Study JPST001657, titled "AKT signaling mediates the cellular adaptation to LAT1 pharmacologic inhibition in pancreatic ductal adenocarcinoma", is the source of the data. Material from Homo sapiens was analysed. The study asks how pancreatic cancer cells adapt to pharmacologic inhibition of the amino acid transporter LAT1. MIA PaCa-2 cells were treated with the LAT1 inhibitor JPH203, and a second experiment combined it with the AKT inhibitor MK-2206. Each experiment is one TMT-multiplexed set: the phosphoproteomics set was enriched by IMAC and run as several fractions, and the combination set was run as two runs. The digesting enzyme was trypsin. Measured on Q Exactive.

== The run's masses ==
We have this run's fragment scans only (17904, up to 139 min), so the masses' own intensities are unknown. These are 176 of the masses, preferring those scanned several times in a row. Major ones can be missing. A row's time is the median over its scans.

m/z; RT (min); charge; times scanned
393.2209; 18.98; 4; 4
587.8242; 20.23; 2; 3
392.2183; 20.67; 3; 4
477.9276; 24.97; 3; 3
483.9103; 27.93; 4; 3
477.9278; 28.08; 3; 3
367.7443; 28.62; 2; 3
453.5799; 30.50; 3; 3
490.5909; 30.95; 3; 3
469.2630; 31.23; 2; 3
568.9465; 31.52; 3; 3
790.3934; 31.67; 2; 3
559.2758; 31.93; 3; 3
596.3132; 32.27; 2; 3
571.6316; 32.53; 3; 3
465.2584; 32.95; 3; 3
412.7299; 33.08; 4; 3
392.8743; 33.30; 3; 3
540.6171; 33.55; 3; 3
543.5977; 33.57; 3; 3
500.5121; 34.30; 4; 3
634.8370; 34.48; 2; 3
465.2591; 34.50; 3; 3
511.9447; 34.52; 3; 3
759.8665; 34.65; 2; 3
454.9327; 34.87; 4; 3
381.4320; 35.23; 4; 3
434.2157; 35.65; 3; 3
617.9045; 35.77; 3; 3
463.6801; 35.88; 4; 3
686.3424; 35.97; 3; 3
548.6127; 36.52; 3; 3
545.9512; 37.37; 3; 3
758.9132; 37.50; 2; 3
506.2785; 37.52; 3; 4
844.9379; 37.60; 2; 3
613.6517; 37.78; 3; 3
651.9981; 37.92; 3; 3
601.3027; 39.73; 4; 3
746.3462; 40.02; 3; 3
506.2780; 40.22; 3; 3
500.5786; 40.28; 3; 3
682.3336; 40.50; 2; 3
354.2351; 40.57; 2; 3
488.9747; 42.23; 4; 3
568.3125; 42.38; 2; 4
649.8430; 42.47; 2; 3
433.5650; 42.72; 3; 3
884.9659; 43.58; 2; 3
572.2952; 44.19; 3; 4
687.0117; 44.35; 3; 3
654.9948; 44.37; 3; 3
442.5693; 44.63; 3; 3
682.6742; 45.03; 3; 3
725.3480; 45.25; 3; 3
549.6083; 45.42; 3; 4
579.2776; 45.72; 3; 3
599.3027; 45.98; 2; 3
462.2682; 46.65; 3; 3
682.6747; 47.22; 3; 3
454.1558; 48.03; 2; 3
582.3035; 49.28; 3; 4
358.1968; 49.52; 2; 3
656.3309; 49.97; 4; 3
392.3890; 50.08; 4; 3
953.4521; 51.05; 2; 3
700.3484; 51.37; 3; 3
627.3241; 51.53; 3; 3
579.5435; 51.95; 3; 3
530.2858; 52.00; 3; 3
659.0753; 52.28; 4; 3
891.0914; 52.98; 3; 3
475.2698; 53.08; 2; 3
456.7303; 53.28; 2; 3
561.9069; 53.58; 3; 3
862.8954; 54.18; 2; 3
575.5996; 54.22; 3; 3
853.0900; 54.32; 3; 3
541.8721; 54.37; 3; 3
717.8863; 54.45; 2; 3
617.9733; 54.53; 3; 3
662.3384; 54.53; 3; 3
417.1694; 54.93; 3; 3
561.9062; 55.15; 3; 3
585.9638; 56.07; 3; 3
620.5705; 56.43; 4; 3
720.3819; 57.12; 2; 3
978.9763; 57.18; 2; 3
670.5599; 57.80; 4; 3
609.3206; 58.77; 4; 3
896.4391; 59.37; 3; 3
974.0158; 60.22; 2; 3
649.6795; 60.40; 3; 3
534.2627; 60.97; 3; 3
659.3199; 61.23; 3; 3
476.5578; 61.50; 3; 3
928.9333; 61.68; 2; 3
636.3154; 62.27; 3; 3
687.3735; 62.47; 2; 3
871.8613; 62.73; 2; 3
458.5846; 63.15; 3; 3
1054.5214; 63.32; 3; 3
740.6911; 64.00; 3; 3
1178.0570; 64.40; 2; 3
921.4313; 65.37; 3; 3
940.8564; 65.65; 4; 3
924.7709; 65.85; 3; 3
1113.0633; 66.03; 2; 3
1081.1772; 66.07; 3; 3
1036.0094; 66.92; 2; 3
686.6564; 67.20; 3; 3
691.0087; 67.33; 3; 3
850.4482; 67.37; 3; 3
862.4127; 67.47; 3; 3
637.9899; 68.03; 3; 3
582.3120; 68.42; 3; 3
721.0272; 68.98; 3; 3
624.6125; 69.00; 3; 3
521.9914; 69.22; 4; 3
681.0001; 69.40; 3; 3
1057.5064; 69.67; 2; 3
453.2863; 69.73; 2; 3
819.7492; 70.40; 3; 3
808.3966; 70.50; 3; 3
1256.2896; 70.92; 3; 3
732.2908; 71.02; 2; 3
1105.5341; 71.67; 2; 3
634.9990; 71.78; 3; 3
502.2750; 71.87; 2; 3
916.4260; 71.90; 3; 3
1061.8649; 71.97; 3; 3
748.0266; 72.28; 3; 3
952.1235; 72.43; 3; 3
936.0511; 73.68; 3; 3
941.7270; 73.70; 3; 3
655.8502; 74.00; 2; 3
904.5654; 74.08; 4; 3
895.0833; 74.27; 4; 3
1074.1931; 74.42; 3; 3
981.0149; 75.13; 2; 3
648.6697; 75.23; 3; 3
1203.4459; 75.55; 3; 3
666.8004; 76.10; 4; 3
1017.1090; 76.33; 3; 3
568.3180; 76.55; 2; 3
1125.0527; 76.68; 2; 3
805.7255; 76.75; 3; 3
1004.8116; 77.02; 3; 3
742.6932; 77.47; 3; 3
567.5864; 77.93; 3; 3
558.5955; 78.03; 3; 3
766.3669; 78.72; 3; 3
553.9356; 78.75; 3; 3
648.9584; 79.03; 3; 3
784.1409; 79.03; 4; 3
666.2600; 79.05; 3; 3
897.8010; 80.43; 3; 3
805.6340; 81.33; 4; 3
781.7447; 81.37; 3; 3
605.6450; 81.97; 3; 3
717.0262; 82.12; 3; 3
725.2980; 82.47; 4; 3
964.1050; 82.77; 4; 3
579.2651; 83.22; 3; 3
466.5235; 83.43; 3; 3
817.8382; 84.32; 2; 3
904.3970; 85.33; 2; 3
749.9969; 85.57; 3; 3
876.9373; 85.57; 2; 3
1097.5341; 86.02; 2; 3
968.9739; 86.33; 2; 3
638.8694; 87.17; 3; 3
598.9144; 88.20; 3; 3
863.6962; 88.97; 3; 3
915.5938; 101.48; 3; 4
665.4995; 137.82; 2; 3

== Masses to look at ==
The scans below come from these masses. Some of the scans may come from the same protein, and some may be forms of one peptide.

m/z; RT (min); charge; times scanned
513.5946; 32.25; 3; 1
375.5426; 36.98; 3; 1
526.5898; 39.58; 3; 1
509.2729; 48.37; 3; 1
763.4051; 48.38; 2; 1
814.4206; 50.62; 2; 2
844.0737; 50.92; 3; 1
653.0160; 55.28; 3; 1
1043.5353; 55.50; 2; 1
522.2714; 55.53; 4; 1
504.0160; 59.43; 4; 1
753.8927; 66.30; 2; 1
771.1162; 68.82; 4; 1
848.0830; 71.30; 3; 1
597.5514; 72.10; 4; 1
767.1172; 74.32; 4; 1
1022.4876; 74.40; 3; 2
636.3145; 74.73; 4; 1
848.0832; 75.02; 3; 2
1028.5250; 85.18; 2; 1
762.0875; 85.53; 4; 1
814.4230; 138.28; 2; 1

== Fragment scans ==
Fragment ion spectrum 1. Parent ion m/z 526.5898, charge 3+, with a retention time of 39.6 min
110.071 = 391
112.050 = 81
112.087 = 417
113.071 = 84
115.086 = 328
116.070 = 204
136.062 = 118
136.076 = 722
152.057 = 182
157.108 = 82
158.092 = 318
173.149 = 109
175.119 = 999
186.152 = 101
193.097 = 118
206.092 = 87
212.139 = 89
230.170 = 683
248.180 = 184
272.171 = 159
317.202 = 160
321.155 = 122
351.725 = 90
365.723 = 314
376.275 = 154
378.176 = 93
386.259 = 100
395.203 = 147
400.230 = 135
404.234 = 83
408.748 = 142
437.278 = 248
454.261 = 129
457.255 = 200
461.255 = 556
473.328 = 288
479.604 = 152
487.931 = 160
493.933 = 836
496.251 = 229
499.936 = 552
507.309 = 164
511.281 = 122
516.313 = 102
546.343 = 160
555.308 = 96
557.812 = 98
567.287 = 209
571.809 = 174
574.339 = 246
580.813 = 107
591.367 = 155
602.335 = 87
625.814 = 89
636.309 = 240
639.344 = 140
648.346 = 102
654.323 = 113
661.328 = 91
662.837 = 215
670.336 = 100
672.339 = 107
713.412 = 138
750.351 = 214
Assignment: [TMT6plex]-SSGLRNS[Phospho]ATGYR
Probability: 0.90
Assignments:
  112.087 immonium R-NH3
  136.076 immonium Y
  157.108 y1-H2O
  158.092 y1-NH3
  175.119 y1
  230.170 tag ion
  317.202 b1
  321.155 y2-NH3
  365.723 b5^2
  378.176 y3-NH3
  395.203 y3
  404.234 b2
  457.255 b7-H3PO4^2
  461.255 b3
  493.933 parent-H3PO4^3
  496.251 y4
  546.343 a4
  567.287 y5
  571.809 b10-H3PO4^2
  574.339 b4
  636.309 y6-H3PO4
  713.412 b5-NH3
  750.351 y7-H3PO4

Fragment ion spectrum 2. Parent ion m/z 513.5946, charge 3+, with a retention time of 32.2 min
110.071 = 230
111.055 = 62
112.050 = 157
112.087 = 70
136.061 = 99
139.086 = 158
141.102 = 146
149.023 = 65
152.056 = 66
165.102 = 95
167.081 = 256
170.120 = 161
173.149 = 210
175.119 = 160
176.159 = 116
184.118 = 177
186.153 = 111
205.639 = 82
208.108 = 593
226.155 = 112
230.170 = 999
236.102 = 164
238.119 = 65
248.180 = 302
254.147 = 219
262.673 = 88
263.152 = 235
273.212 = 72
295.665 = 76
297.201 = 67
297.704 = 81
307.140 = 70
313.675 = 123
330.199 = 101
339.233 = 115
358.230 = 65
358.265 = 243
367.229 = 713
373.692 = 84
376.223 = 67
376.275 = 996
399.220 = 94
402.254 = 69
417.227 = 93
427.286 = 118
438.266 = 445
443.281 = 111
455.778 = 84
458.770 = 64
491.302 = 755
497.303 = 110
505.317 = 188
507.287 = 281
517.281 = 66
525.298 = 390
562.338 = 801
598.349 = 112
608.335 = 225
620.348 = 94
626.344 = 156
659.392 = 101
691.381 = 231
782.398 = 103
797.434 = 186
Assignment: [TMT6plex]-HASTSS[Phospho]PADK[TMT6plex]
Probability: 0.65
Also possible: [TMT6plex]-HASTS[Phospho]SPADK[TMT6plex] 0.35
Same sequence; the site is what is uncertain.
Assignments, taking the likeliest candidate:
  110.071 immonium H
  184.118 b1^2
  230.170 tag ion
  254.147 b3-H2O^2
  263.152 b3^2
  313.675 b4^2
  330.199 y4^2
  339.233 a1
  358.265 y1-H2O
  367.229 b1
  376.275 y1
  438.266 b2
  491.302 y2
  497.303 a3
  507.287 b3-H2O
  525.298 b3
  562.338 y3
  598.349 a4
  608.335 b4-H2O
  626.344 b4
  659.392 y4
  782.398 b6-H3PO4

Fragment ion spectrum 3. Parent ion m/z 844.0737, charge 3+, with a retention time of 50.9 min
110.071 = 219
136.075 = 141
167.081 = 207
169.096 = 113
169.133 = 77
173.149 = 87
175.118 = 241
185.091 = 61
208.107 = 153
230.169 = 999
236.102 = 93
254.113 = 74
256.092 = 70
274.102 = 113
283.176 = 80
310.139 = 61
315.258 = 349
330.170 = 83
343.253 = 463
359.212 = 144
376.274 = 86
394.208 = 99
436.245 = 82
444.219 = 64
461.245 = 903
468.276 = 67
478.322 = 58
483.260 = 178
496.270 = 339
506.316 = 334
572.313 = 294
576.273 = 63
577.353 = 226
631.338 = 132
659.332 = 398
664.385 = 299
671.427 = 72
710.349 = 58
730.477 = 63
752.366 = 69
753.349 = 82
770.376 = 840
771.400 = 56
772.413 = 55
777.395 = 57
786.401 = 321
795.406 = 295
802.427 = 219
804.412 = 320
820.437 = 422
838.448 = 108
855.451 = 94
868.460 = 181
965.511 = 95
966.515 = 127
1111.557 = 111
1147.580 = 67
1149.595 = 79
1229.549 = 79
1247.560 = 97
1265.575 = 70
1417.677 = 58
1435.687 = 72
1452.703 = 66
Assignment: [TMT6plex]-EHYPVSS[Phospho]PSSPSPPAQPGGVSR at M+1
Probability: 0.45
Also possible: [TMT6plex]-EHYPVSSPSS[Phospho]PSPPAQPGGVSR at M+1 0.20; [TMT6plex]-EHYPVS[Phospho]SPSSPSPPAQPGGVSR at M+1 0.15; [TMT6plex]-EHYPVSSPS[Phospho]SPSPPAQPGGVSR at M+1 0.05; something unlisted 0.15
Same sequence; the site is what is uncertain.
Assignments, taking the likeliest candidate:
  110.071 immonium H
  136.075 immonium Y
  175.118 y1
  230.169 tag ion
  330.170 b3^2
  359.212 b1
  394.208 internal PPAQ
  468.276 a2
  483.260 y10^2
  496.270 b2
  572.313 y6
  631.338 a3
  659.332 b3
  855.451 b5
  868.460 y9
  965.511 y10
  966.515 y10 isotope
  1149.595 y12

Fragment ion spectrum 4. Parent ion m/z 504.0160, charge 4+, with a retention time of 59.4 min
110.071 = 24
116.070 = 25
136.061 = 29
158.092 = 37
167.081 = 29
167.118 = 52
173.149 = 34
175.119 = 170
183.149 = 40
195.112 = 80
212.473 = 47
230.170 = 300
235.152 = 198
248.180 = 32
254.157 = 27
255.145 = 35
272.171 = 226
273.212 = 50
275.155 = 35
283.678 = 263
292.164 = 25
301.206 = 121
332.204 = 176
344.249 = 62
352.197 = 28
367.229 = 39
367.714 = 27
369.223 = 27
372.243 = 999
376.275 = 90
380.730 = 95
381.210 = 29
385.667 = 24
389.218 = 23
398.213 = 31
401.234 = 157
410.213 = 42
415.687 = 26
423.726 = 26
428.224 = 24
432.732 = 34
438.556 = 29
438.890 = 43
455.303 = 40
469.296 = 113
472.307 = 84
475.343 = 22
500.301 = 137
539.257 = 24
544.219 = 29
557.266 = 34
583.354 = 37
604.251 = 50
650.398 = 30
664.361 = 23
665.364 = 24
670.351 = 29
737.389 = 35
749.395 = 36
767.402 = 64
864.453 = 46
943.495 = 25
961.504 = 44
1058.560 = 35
Assignment: [TMT6plex]-AAPPPPPPPPPLESS[Phospho]PR
Probability: 0.85
Also possible: [TMT6plex]-AAPPPPPPPPPLES[Phospho]SPR 0.15
Same sequence; the site is what is uncertain.
Assignments, taking the likeliest candidate:
  158.092 y1-NH3
  167.118 internal PP-CO
  175.119 y1
  195.112 internal PP
  230.170 tag ion
  255.145 y2-NH3
  272.171 y2
  273.212 a1
  292.164 internal PPP
  301.206 b1
  344.249 a2
  372.243 b2
  389.218 internal PPPP
  428.224 y4-H3PO4
  432.732 y8-H3PO4^2
  469.296 b3
  557.266 y5-H3PO4
  670.351 y6-H3PO4
  767.402 y7-H3PO4
  864.453 y8-H3PO4
  961.504 y9-H3PO4
  1058.560 y10-H3PO4

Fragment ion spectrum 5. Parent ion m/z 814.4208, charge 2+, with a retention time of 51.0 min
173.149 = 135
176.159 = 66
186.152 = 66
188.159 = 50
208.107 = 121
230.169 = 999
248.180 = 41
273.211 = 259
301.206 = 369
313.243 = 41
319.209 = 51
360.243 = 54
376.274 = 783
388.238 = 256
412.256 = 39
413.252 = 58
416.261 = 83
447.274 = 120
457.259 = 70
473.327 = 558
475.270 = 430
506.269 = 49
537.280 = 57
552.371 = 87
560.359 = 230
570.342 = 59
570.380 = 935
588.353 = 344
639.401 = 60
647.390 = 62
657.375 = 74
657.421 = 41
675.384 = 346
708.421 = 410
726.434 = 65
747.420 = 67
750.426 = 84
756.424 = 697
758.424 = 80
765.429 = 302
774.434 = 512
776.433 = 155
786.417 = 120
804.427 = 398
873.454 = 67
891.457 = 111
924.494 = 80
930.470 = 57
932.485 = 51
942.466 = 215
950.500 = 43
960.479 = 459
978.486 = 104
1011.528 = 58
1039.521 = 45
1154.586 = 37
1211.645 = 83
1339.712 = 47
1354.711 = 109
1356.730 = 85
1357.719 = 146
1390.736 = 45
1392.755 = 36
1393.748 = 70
Assignment: [TMT6plex]-ASSLSESS[Phospho]PPK[TMT6plex]
Probability: 0.98
Assignments:
  230.169 tag ion
  273.211 a1
  301.206 b1
  360.243 a2
  376.274 y1
  388.238 b2
  447.274 a3
  457.259 b3-H2O
  473.327 y2
  475.270 b3
  552.371 y3-H2O
  560.359 a4
  570.342 b4-H2O
  570.380 y3
  588.353 b4
  639.401 y4-H3PO4
  647.390 a5
  657.375 b5-H2O
  675.384 b5
  726.434 y5-H3PO4
  765.429 parent-H3PO4^2
  776.433 a6
  786.417 b6-H2O
  804.427 b6
  873.454 b7-H2O
  891.457 b7
  960.479 b8-H3PO4
  1154.586 b10-H3PO4

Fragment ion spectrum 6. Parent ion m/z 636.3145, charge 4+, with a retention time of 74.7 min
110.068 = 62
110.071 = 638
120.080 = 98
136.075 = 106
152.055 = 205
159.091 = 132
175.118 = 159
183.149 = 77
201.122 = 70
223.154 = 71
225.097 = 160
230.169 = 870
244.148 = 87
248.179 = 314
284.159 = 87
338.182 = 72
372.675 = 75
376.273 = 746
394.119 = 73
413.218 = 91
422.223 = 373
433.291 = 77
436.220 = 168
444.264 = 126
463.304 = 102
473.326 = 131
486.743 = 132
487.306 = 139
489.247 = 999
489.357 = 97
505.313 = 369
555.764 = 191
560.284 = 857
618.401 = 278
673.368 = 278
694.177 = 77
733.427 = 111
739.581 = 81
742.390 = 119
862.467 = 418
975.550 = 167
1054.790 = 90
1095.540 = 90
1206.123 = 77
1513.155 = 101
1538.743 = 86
Assignment: [TMT6plex]-GSDALS[Phospho]ETSSVSHIEDLEK[TMT6plex]
Probability: 0.85
Also possible: [TMT6plex]-GSDALSET[Phospho]SSVSHIEDLEK[TMT6plex] 0.05
Same sequence; the site is what is uncertain.
Assignments, taking the likeliest candidate:
  110.071 immonium H
  225.097 internal SH
  230.169 tag ion
  338.182 internal SHI
  376.273 y1
  487.306 y2-H2O
  489.247 b3
  505.313 y2
  560.284 b4
  618.401 y3
  673.368 b5
  733.427 y4
  742.390 b6-H3PO4
  862.467 y5
  975.550 y6

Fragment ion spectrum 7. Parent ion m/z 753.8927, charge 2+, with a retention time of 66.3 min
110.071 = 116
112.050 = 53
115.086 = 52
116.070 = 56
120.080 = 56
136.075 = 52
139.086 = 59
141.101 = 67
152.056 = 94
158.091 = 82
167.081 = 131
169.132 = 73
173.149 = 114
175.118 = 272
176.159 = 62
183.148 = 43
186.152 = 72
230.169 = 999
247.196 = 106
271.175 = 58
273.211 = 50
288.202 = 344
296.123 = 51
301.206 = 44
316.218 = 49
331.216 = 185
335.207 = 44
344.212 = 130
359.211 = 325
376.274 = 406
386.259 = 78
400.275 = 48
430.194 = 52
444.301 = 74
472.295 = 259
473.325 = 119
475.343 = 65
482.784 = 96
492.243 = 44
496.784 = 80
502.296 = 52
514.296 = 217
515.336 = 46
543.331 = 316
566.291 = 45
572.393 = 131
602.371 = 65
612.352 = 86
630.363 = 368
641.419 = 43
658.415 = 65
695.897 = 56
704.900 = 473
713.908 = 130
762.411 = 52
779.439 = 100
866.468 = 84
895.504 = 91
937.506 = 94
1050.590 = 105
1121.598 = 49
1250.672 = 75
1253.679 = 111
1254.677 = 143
Assignment: [TMT6plex]-ELASPVS[Phospho]PELR
Probability: 0.99
Assignments:
  158.091 y1-NH3
  175.118 y1
  230.169 tag ion
  271.175 y2-NH3
  288.202 y2
  331.216 a1
  359.211 b1
  444.301 a2
  472.295 b2
  514.296 y4
  515.336 a3
  543.331 b3
  602.371 a4
  612.352 b4-H2O
  630.363 b4
  704.900 parent-H3PO4^2
  779.439 y7-H3PO4
  866.468 y8-H3PO4
  895.504 b7-H3PO4
  937.506 y9-H3PO4
  1050.590 y10-H3PO4
  1121.598 b9-H3PO4

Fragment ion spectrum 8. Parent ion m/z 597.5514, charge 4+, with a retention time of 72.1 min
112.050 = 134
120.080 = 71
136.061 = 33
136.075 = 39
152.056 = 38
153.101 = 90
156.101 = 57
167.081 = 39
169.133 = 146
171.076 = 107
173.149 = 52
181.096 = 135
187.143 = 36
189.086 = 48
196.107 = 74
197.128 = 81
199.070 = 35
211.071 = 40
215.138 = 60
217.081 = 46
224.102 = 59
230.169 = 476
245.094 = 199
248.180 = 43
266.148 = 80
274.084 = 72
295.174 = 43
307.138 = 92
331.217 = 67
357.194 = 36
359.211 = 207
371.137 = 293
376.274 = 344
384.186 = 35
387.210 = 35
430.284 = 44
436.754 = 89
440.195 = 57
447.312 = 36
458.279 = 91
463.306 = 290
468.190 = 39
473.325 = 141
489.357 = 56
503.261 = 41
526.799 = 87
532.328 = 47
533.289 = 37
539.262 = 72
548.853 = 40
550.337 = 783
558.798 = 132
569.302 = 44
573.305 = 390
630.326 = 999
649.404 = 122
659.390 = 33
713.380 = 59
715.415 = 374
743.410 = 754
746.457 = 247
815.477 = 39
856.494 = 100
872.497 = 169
Assignment: [TMT6plex]-EVDGLLTSEPM[Oxidation]GS[Phospho]PVSSK[TMT6plex]
Probability: 0.99
Assignments:
  169.133 internal PV-CO
  171.076 internal TS-H2O
  187.143 internal LT-CO
  189.086 internal TS
  197.128 internal PV
  199.070 internal SE-H2O
  215.138 internal LT
  217.081 internal SE
  230.169 tag ion
  245.094 internal PM[Oxidation]
  331.217 a1
  359.211 b1
  376.274 y1
  430.284 a2
  436.754 y7-H3PO4^2
  458.279 b2
  463.306 y2
  532.328 y3-H2O
  550.337 y3
  558.798 y9-H3PO4^2
  573.305 b3
  630.326 b4
  649.404 y4
  715.415 a5
  743.410 b5
  746.457 y5
  815.477 y6-H3PO4
  856.494 b6
  872.497 y7-H3PO4

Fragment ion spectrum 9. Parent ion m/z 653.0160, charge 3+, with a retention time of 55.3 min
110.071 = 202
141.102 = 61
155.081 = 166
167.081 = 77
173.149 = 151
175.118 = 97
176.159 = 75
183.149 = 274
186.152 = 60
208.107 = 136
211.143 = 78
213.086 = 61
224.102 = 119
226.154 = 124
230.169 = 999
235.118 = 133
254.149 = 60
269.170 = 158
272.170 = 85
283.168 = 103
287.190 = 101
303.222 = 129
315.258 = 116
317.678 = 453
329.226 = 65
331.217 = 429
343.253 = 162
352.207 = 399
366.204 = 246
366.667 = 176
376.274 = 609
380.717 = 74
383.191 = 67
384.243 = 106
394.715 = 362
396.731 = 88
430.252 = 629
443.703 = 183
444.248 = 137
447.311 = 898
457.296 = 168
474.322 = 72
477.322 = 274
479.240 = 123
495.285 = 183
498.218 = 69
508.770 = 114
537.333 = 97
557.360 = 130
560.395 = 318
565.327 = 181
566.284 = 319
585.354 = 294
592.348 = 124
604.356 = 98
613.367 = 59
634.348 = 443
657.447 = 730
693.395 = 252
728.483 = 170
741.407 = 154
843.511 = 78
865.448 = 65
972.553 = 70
Assignment: [TMT6plex]-TPHS[Phospho]PGVEDAPIAK[TMT6plex]
Probability: 0.99
Assignments:
  110.071 immonium H
  155.081 internal PG
  183.149 internal PI-CO
  211.143 internal PI
  230.169 tag ion
  235.118 internal PH
  254.149 internal PGV
  283.168 b3^2
  303.222 a1
  317.678 b4-H3PO4^2
  329.226 y4^2
  331.217 b1
  366.204 b5-H3PO4^2
  366.667 b4^2
  376.274 y1
  383.191 internal PGVE
  394.715 b6-H3PO4^2
  443.703 b6^2
  444.248 b7-H3PO4^2
  447.311 y2
  498.218 internal PGVED
  508.770 b8-H3PO4^2
  537.333 a3
  560.395 y3
  565.327 b3
  566.284 b9-H3PO4^2
  634.348 b4-H3PO4
  657.447 y4
  728.483 y5
  843.511 y6
  972.553 y7

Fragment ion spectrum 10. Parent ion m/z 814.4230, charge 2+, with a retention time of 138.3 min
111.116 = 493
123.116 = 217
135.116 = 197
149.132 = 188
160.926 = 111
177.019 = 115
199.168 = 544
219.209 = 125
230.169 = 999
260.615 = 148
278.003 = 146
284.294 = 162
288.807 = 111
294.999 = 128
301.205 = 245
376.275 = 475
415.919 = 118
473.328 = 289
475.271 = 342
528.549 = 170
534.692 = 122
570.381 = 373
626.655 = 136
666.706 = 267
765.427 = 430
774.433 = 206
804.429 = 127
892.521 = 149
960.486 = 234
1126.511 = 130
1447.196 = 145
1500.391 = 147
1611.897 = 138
The same precursor as scan 5, but 87 min later. Shared peaks include scan 5's b1, b3, b6, y1, y2 and y3.
Assignment: [TMT6plex]-ASSLSESS[Phospho]PPK[TMT6plex]
Probability: 0.85
Also possible: [TMT6plex]-ASSLSES[Phospho]SPPK[TMT6plex] 0.15
Same sequence; the site is what is uncertain.
Assignments, taking the likeliest candidate:
  230.169 tag ion
  301.205 b1
  376.275 y1
  473.328 y2
  475.271 b3
  570.381 y3
  765.427 parent-H3PO4^2
  804.429 b6
  960.486 b8-H3PO4

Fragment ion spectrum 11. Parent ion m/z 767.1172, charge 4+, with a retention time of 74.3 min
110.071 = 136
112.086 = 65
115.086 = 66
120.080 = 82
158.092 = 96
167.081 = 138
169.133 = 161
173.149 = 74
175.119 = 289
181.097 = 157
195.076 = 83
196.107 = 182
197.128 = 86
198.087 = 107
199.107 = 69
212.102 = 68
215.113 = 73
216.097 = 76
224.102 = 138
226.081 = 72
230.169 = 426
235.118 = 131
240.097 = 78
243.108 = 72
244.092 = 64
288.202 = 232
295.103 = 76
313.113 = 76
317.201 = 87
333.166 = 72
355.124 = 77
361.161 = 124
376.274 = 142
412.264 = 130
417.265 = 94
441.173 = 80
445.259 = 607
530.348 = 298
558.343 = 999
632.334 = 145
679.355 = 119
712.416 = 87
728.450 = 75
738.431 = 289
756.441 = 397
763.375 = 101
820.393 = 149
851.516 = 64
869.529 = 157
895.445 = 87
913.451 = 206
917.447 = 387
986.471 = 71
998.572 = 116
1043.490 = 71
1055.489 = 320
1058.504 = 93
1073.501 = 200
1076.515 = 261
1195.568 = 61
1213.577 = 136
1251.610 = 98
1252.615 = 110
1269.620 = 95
Assignment: [TMT6plex]-SQLPTLEQDGGTQNPVSS[Phospho]PGMSQELR
Probability: 0.95
Assignments:
  112.086 immonium R-NH3
  158.092 y1-NH3
  169.133 internal PV-CO
  175.119 y1
  181.097 internal PT-H2O
  197.128 internal PV
  198.087 internal SQ-H2O
  199.107 internal PT
  212.102 internal NP
  215.113 internal QN-CO
  216.097 internal SQ
  230.169 tag ion
  243.108 internal QN
  244.092 internal QD
  288.202 y2
  317.201 b1
  417.265 a2
  445.259 b2
  530.348 a3
  558.343 b3
  632.334 y5
  728.450 a5
  738.431 b5-H2O
  756.441 b5
  763.375 y6
  820.393 y7
  851.516 b6-H2O
  869.529 b6
  917.447 y8
  986.471 y9-H3PO4
  998.572 b7
  1073.501 y10-H3PO4
  1269.620 y12-H3PO4

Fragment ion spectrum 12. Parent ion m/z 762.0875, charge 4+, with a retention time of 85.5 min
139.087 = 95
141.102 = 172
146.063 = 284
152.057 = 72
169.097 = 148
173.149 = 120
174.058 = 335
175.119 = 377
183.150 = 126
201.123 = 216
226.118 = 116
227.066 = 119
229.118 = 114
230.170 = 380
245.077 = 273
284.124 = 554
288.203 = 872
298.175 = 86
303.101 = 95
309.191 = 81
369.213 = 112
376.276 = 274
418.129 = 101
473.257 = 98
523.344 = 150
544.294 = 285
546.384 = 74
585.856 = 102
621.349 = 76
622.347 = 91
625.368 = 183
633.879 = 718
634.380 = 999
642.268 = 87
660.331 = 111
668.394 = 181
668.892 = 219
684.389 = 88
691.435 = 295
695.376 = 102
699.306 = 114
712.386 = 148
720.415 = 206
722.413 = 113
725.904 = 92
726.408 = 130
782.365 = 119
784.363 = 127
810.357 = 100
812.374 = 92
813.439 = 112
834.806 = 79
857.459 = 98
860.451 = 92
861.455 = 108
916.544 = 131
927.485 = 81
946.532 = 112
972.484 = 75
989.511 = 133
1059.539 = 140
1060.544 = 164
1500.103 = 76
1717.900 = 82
Assignment: none found

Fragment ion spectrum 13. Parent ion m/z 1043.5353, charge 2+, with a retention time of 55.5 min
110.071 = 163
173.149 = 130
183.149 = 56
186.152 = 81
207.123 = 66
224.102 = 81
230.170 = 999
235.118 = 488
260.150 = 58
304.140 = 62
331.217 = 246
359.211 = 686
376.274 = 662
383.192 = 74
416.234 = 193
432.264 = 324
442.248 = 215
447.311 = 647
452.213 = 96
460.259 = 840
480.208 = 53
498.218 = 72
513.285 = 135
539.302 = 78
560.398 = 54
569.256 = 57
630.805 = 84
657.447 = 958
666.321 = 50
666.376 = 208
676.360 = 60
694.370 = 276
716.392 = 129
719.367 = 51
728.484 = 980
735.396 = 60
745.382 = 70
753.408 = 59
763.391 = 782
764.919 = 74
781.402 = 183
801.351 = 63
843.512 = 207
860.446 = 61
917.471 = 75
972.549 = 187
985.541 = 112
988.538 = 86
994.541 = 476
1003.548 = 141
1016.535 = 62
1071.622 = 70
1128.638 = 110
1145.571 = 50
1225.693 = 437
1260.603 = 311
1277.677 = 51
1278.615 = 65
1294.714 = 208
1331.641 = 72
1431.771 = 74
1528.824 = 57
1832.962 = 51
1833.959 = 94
Against scan 9, the neutral mass is about 129.03 Da heavier. The peaks in common include that scan's y1, y2, y3, y4, y5, y6 and y7. Moved by the same mass: that scan's b3 to 694.370 (b4 here).
Assignment: [TMT6plex]-ETPHS[Phospho]PGVEDAPIAK[TMT6plex]
Probability: 0.99
Assignments:
  110.071 immonium H
  207.123 internal PH-CO
  230.170 tag ion
  235.118 internal PH
  331.217 a1
  359.211 b1
  376.274 y1
  383.192 internal PGVE
  432.264 a2
  442.248 b2-H2O
  447.311 y2
  460.259 b2
  498.218 internal PGVED
  539.302 b3-H2O
  560.398 y3
  569.256 internal PGVEDA
  630.805 b10-H3PO4^2
  657.447 y4
  666.321 b11-H3PO4^2
  666.376 a4
  676.360 b4-H2O
  694.370 b4
  716.392 y12-H3PO4^2
  728.484 y5
  763.391 b5-H3PO4
  764.919 y13-H3PO4^2
  843.512 y6
  860.446 b6-H3PO4
  917.471 b7-H3PO4
  972.549 y7
  994.541 parent-H3PO4^2
  1016.535 b8-H3PO4
  1071.622 y8
  1128.638 y9
  1145.571 b9-H3PO4
  1225.693 y10
  1260.603 b10-H3PO4
  1294.714 y11-H3PO4
  1331.641 b11-H3PO4
  1431.771 y12-H3PO4
  1528.824 y13-H3PO4

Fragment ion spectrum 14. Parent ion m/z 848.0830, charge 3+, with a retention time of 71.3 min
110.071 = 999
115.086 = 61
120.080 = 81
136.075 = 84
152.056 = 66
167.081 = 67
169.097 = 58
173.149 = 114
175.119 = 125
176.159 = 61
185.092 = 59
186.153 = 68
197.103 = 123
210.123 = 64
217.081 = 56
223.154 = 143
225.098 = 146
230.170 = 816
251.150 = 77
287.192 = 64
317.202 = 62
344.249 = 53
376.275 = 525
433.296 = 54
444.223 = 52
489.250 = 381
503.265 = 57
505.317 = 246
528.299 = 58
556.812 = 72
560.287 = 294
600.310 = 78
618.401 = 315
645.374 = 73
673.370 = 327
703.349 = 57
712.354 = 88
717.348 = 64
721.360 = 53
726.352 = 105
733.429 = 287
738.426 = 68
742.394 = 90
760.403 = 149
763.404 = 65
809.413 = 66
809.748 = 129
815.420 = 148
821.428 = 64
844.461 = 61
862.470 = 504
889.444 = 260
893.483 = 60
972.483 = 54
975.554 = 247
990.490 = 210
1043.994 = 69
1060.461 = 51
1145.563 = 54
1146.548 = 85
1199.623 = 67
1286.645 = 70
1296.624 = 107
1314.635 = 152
Assignment: [TMT6plex]-GSDALSETSS[Phospho]VSHIEDLEK[TMT6plex]
Probability: 0.45
Also possible: [TMT6plex]-GSDALSETSSVS[Phospho]HIEDLEK[TMT6plex] 0.30; [TMT6plex]-GSDALSETS[Phospho]SVSHIEDLEK[TMT6plex] 0.20
Same sequence; the site is what is uncertain.
Assignments, taking the likeliest candidate:
  110.071 immonium H
  197.103 internal SH-CO
  217.081 internal SE
  223.154 internal HI-CO
  225.098 internal SH
  230.170 tag ion
  251.150 internal HI
  287.192 b1
  376.275 y1
  489.250 b3
  505.317 y2
  556.812 y7^2
  560.287 b4
  618.401 y3
  645.374 a5
  673.370 b5
  733.429 y4
  742.394 b6-H2O
  760.403 b6
  815.420 parent-H3PO4^3
  844.461 y5-H2O
  862.470 y5
  889.444 b7
  972.483 b8-H2O
  975.554 y6
  990.490 b8
  1146.548 b10-H3PO4

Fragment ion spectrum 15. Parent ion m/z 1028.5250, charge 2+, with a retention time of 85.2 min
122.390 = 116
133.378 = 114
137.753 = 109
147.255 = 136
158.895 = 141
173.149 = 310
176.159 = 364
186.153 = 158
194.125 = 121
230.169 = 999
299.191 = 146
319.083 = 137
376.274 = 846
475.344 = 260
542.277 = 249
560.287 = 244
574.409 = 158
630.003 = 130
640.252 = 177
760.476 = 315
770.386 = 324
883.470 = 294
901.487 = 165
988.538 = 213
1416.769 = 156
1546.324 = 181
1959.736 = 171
Assignment: [TMT6plex]-S[Phospho]QDVELWEGEVVK[TMT6plex]
Probability: 0.99
Assignments:
  230.169 tag ion
  376.274 y1
  475.344 y2
  542.277 b3-H3PO4
  574.409 y3
  640.252 b3
  760.476 y5
  770.386 b5-H3PO4
  883.470 b6-H3PO4
  1416.769 y10

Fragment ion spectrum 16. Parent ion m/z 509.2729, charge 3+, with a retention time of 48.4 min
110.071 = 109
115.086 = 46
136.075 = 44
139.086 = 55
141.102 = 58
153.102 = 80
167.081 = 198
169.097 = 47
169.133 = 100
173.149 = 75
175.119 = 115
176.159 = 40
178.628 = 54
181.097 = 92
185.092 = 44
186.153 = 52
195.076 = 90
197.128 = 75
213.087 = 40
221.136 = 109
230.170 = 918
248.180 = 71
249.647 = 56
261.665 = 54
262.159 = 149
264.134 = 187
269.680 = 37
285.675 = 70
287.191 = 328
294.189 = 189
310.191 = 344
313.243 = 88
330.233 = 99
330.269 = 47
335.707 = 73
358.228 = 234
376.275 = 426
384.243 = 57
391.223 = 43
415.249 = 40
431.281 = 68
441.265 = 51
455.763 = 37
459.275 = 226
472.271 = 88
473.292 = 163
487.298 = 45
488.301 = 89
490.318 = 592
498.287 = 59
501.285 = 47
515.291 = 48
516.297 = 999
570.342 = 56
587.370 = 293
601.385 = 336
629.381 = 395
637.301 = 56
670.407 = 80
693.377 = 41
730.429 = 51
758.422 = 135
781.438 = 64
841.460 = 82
Assignment: [TMT6plex]-QTGIET[Phospho]PNK[TMT6plex]
Probability: 0.99
Assignments:
  230.170 tag ion
  285.675 y3-NH3^2
  294.189 y3^2
  330.233 a1
  335.707 y4-H3PO4^2
  358.228 b1
  376.275 y1
  431.281 a2
  441.265 b2-H2O
  459.275 b2
  473.292 y2-NH3
  488.301 a3
  490.318 y2
  498.287 b3-H2O
  516.297 b3
  570.342 y3-NH3
  587.370 y3
  601.385 a4
  629.381 b4
  670.407 y4-H3PO4
  730.429 a5
  758.422 b5
  841.460 b6-H3PO4

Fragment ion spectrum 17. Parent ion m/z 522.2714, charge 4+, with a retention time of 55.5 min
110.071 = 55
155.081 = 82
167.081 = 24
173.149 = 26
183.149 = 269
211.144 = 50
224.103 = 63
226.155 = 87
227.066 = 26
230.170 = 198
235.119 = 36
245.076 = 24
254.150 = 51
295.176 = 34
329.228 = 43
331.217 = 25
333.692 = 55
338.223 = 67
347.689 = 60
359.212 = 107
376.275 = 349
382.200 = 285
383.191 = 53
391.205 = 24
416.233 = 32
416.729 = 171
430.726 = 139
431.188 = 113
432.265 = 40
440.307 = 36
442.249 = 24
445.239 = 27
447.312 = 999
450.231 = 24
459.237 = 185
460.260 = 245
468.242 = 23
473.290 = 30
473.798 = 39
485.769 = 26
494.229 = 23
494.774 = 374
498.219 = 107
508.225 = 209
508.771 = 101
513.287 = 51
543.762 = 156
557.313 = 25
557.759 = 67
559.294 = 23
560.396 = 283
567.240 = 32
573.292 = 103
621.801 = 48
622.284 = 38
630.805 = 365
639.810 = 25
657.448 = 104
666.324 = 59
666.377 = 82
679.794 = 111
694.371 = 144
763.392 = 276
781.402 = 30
Same neutral mass as scan 13, in a different charge state and at about the same time. The peaks in common include scan 13's b1, b2, b4, y1, y2, y3 and y4.
Assignment: [TMT6plex]-ETPHS[Phospho]PGVEDAPIAK[TMT6plex]
Probability: 0.99
Assignments:
  110.071 immonium H
  155.081 internal PG
  183.149 internal PI-CO
  211.144 internal PI
  227.066 internal ED-H2O
  230.170 tag ion
  235.119 internal PH
  245.076 internal ED
  254.150 internal PGV
  329.228 y4^2
  331.217 a1
  347.689 b4^2
  359.212 b1
  376.275 y1
  382.200 b5-H3PO4^2
  383.191 y12^4
  430.726 b6-H3PO4^2
  431.188 b5^2
  432.265 a2
  442.249 b2-H2O
  447.312 y2
  459.237 b7-H3PO4^2
  460.260 b2
  498.219 internal PGVED
  508.225 b7^2
  508.771 b8-H3PO4^2
  557.313 b3
  557.759 b8^2
  560.396 y3
  573.292 b9-H3PO4^2
  622.284 b9^2
  630.805 b10-H3PO4^2
  657.448 y4
  666.324 b11-H3PO4^2
  666.377 a4
  679.794 b10^2
  694.371 b4
  763.392 b5-H3PO4

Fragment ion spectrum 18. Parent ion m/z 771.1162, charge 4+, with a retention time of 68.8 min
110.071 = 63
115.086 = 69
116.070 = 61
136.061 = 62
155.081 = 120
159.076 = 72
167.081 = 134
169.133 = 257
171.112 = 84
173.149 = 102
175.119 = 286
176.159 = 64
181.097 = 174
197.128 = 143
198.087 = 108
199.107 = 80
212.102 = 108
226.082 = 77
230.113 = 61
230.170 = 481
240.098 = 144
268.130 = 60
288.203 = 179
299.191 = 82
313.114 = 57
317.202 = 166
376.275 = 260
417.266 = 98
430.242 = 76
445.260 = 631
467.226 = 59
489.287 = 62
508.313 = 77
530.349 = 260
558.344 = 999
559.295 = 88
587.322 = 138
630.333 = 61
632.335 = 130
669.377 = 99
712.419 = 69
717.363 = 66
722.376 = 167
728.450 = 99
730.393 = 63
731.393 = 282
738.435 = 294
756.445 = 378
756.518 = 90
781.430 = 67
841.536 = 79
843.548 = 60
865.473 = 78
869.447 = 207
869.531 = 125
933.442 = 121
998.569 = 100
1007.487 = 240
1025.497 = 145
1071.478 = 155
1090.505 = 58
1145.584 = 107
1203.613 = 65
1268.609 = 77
Relative to scan 11, this peptide measures about 16.00 Da heavier. The peaks in common include scan 11's b2, b3, b5, b6, b7, y1, y2 and y5. Shifted by that mass: scan 11's y8 to 933.442.
Assignment: [TMT6plex]-SQLPTLEQDGGTQNPVSS[Phospho]PGM[Oxidation]SQELR
Probability: 0.70
Also possible: [TMT6plex]-SQLPTLEQDGGTQNPVS[Phospho]SPGM[Oxidation]SQELR 0.15; [TMT6plex]-SQLPTLEQDGGT[Phospho]QNPVSSPGM[Oxidation]SQELR 0.05
Same sequence; the site is what is uncertain.
Assignments, taking the likeliest candidate:
  155.081 internal PG
  159.076 internal GT
  169.133 internal PV-CO
  171.112 internal PT-CO
  175.119 y1
  181.097 internal PT-H2O
  197.128 internal PV
  199.107 internal PT
  212.102 internal NP
  230.113 internal TQ
  230.170 tag ion
  288.203 y2
  317.202 b1
  417.266 a2
  445.260 b2
  467.226 y8^2
  530.349 a3
  558.344 b3
  632.335 y5
  728.450 a5
  738.435 b5-H2O
  756.445 b5
  841.536 a6
  869.447 y8-CH4SO
  869.531 b6
  933.442 y8
  998.569 b7

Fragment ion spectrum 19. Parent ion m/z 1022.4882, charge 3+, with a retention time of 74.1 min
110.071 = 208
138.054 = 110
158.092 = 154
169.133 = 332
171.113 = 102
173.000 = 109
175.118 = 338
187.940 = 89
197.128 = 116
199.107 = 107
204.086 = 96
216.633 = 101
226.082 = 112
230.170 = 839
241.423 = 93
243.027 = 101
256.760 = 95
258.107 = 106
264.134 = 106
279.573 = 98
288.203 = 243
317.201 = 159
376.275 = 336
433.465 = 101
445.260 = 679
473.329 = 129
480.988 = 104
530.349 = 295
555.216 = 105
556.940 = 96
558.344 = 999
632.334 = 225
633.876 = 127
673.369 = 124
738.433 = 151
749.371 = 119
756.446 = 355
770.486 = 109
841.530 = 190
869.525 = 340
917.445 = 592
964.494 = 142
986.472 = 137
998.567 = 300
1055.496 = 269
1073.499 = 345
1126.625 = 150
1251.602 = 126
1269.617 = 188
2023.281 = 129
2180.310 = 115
The same neutral mass as scan 11, in a different charge state and at about the same time. Recurring here: that scan's b3, b5, b6, b7, y1, y2, y5 and y8.
Assignment: [TMT6plex]-SQLPTLEQDGGTQNPVSS[Phospho]PGMSQELR
Probability: 0.98
Assignments:
  158.092 y1-NH3
  169.133 internal PV-CO
  171.113 internal PT-CO
  175.118 y1
  197.128 internal PV
  199.107 internal PT
  230.170 tag ion
  258.107 internal EQ
  288.203 y2
  317.201 b1
  445.260 b2
  530.349 a3
  558.344 b3
  632.334 y5
  738.433 b5-H2O
  756.446 b5
  841.530 a6
  869.525 b6
  917.445 y8
  986.472 y9-H3PO4
  998.567 b7
  1073.499 y10-H3PO4
  1126.625 b8
  1269.617 y12-H3PO4

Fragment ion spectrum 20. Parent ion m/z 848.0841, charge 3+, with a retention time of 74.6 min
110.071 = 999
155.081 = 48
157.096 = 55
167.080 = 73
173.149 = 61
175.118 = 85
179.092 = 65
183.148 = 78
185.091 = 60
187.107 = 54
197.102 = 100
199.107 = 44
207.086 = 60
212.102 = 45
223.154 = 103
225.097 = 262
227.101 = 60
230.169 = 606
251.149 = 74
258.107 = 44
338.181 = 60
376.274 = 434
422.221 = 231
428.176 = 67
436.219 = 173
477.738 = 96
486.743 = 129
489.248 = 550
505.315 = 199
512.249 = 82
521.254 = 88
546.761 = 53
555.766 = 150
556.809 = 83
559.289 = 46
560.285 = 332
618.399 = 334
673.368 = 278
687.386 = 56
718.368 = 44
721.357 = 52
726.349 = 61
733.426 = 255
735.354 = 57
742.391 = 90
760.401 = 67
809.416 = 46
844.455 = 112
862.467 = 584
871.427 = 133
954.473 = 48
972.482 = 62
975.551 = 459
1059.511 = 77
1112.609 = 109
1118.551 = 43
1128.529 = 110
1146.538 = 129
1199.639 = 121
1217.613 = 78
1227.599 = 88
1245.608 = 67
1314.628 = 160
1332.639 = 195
The same neutral mass as scan 6, in a different charge state and at about the same time. Shared peaks include scan 6's b4, b5, y1, y2, y3, y4, y5 and y6.
Assignment: [TMT6plex]-GSDALS[Phospho]ETSSVSHIEDLEK[TMT6plex]
Probability: 0.50
Also possible: [TMT6plex]-GSDALSET[Phospho]SSVSHIEDLEK[TMT6plex] 0.35; [TMT6plex]-GSDALSETS[Phospho]SVSHIEDLEK[TMT6plex] 0.05
Same sequence; the site is what is uncertain.
Assignments, taking the likeliest candidate:
  110.071 immonium H
  187.107 internal SV
  197.102 internal SH-CO
  207.086 internal SH-H2O
  223.154 internal HI-CO
  225.097 internal SH
  230.169 tag ion
  251.149 internal HI
  338.181 internal SHI
  376.274 y1
  489.248 b3
  505.315 y2
  556.809 y7^2
  560.285 b4
  618.399 y3
  673.368 b5
  733.426 y4
  735.354 b13-H3PO4^2
  742.391 b6-H3PO4
  844.455 y5-H2O
  862.467 y5
  871.427 b7-H3PO4
  972.482 b8-H3PO4
  975.551 y6
  1059.511 b9-H3PO4
  1112.609 y7
  1128.529 y18^2
  1146.538 b10-H3PO4
  1199.639 y8
  1245.608 b11-H3PO4
  1332.639 b12-H3PO4

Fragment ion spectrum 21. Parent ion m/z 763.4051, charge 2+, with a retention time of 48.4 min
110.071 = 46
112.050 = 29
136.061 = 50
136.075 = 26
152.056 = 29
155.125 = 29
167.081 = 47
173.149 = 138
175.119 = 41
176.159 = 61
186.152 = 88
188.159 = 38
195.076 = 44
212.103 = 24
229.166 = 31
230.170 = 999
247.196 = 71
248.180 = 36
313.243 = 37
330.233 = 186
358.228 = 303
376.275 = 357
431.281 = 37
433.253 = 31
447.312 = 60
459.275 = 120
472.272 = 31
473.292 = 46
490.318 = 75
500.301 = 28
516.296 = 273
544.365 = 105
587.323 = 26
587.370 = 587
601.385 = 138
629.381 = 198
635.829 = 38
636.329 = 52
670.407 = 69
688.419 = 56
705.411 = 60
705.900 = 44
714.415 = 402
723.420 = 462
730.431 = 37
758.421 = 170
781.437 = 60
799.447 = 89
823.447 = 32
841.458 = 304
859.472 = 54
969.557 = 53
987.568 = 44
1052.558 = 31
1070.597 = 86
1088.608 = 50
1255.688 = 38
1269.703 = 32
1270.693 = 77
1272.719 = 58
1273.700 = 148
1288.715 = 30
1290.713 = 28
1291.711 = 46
The same neutral mass as scan 16, at another charge and at about the same time. Shared peaks include that scan's b1, b2, b3, b4, b5, y1, y2 and y3.
Assignment: [TMT6plex]-QTGIET[Phospho]PNK[TMT6plex]
Probability: 0.99
Assignments:
  212.103 internal PN
  230.170 tag ion
  330.233 a1
  358.228 b1
  376.275 y1
  431.281 a2
  459.275 b2
  473.292 y2-NH3
  490.318 y2
  516.296 b3
  587.370 y3
  601.385 a4
  629.381 b4
  670.407 y4-H3PO4
  714.415 parent-H3PO4^2
  730.431 a5
  758.421 b5
  799.447 y5-H3PO4
  841.458 b6-H3PO4
  969.557 y7-H3PO4
  1052.558 b8-H3PO4
  1070.597 y8-H3PO4

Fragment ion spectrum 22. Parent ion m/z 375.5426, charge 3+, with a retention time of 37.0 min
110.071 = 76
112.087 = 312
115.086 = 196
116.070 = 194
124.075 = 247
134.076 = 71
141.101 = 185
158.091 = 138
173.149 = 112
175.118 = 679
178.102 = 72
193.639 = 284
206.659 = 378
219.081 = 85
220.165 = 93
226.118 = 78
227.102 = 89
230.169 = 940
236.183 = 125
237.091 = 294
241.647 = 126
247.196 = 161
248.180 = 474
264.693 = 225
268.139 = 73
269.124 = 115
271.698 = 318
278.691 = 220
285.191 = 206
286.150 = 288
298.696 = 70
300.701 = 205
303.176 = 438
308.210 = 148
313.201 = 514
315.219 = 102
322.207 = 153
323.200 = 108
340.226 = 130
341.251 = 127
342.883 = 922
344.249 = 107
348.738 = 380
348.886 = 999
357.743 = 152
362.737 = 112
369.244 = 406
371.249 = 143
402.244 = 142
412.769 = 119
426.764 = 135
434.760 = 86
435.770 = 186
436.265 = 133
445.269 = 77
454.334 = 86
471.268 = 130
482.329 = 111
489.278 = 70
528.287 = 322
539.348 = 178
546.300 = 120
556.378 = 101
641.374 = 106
Assignment: [TMT6plex]-RLGS[Phospho]VQR
Probability: 0.99
Assignments:
  112.087 immonium R-NH3
  158.091 y1-NH3
  175.118 y1
  193.639 b1^2
  230.169 tag ion
  278.691 b3^2
  286.150 y2-NH3
  303.176 y2
  313.201 b4-H3PO4^2
  342.883 parent-H3PO4^3
  362.737 b5-H3PO4^2
  402.244 y3
  426.764 b6-H3PO4^2
  471.268 y4-H3PO4
  482.329 b2-NH3
  528.287 y5-H3PO4
  539.348 b3-NH3
  556.378 b3
  641.374 y6-H3PO4

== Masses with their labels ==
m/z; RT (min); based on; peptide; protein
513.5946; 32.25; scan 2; [TMT6plex]-HASTSS[Phospho]PADK[TMT6plex] (site uncertain); UBR4
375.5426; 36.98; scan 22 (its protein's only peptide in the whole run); [TMT6plex]-RLGS[Phospho]VQR; RLIG1 (rests on one peptide)
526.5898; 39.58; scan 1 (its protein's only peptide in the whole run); [TMT6plex]-SSGLRNS[Phospho]ATGYR; LNPEP (rests on one peptide)
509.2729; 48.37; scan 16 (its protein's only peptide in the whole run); [TMT6plex]-QTGIET[Phospho]PNK[TMT6plex]; NUP153 (rests on one peptide)
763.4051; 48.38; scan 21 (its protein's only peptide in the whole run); [TMT6plex]-QTGIET[Phospho]PNK[TMT6plex]; NUP153 (rests on one peptide)
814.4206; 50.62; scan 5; [TMT6plex]-ASSLSESS[Phospho]PPK[TMT6plex]; LIMA1
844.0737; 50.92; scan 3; [TMT6plex]-EHYPVSS[Phospho]PSSPSPPAQPGGVSR at M+1 (site uncertain); ANKRD17
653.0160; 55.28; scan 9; [TMT6plex]-TPHS[Phospho]PGVEDAPIAK[TMT6plex]; LIMA1
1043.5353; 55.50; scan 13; [TMT6plex]-ETPHS[Phospho]PGVEDAPIAK[TMT6plex]; LIMA1
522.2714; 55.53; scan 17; [TMT6plex]-ETPHS[Phospho]PGVEDAPIAK[TMT6plex]; LIMA1
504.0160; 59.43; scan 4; [TMT6plex]-AAPPPPPPPPPLESS[Phospho]PR (site uncertain); UBR4
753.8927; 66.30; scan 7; [TMT6plex]-ELASPVS[Phospho]PELR; UBR4
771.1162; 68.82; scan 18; [TMT6plex]-SQLPTLEQDGGTQNPVSS[Phospho]PGM[Oxidation]SQELR (site uncertain); YAP1
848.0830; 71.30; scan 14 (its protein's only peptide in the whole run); [TMT6plex]-GSDALSETSS[Phospho]VSHIEDLEK[TMT6plex] (site uncertain); PDXDC1 (rests on one peptide)
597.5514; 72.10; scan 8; [TMT6plex]-EVDGLLTSEPM[Oxidation]GS[Phospho]PVSSK[TMT6plex]; ATXN2L
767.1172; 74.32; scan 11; [TMT6plex]-SQLPTLEQDGGTQNPVSS[Phospho]PGMSQELR; YAP1
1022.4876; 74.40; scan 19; [TMT6plex]-SQLPTLEQDGGTQNPVSS[Phospho]PGMSQELR; YAP1
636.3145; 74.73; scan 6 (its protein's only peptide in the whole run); [TMT6plex]-GSDALS[Phospho]ETSSVSHIEDLEK[TMT6plex] (site uncertain); PDXDC1 (rests on one peptide)
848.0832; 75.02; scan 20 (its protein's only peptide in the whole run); [TMT6plex]-GSDALS[Phospho]ETSSVSHIEDLEK[TMT6plex] (site uncertain); PDXDC1 (rests on one peptide)
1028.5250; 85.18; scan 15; [TMT6plex]-S[Phospho]QDVELWEGEVVK[TMT6plex]; LIMA1
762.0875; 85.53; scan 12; unlabelled; -
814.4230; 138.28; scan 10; [TMT6plex]-ASSLSESS[Phospho]PPK[TMT6plex] (site uncertain); LIMA1

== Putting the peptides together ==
- Scans 2, 4 and 7: 3 peptides of E3 ubiquitin-protein ligase UBR4 (UBR4, Q5T4S7). These scans cover residues 175-185, 606-622 and 1758-1767 of its 5183 residues.
- Scans 5, 9, 10, 13, 15 and 17: 4 peptides of LIM domain and actin-binding protein 1 (LIMA1, Q9UHB6). These scans cover residues 367-377, 486-500 and 726-738 of its 759 residues.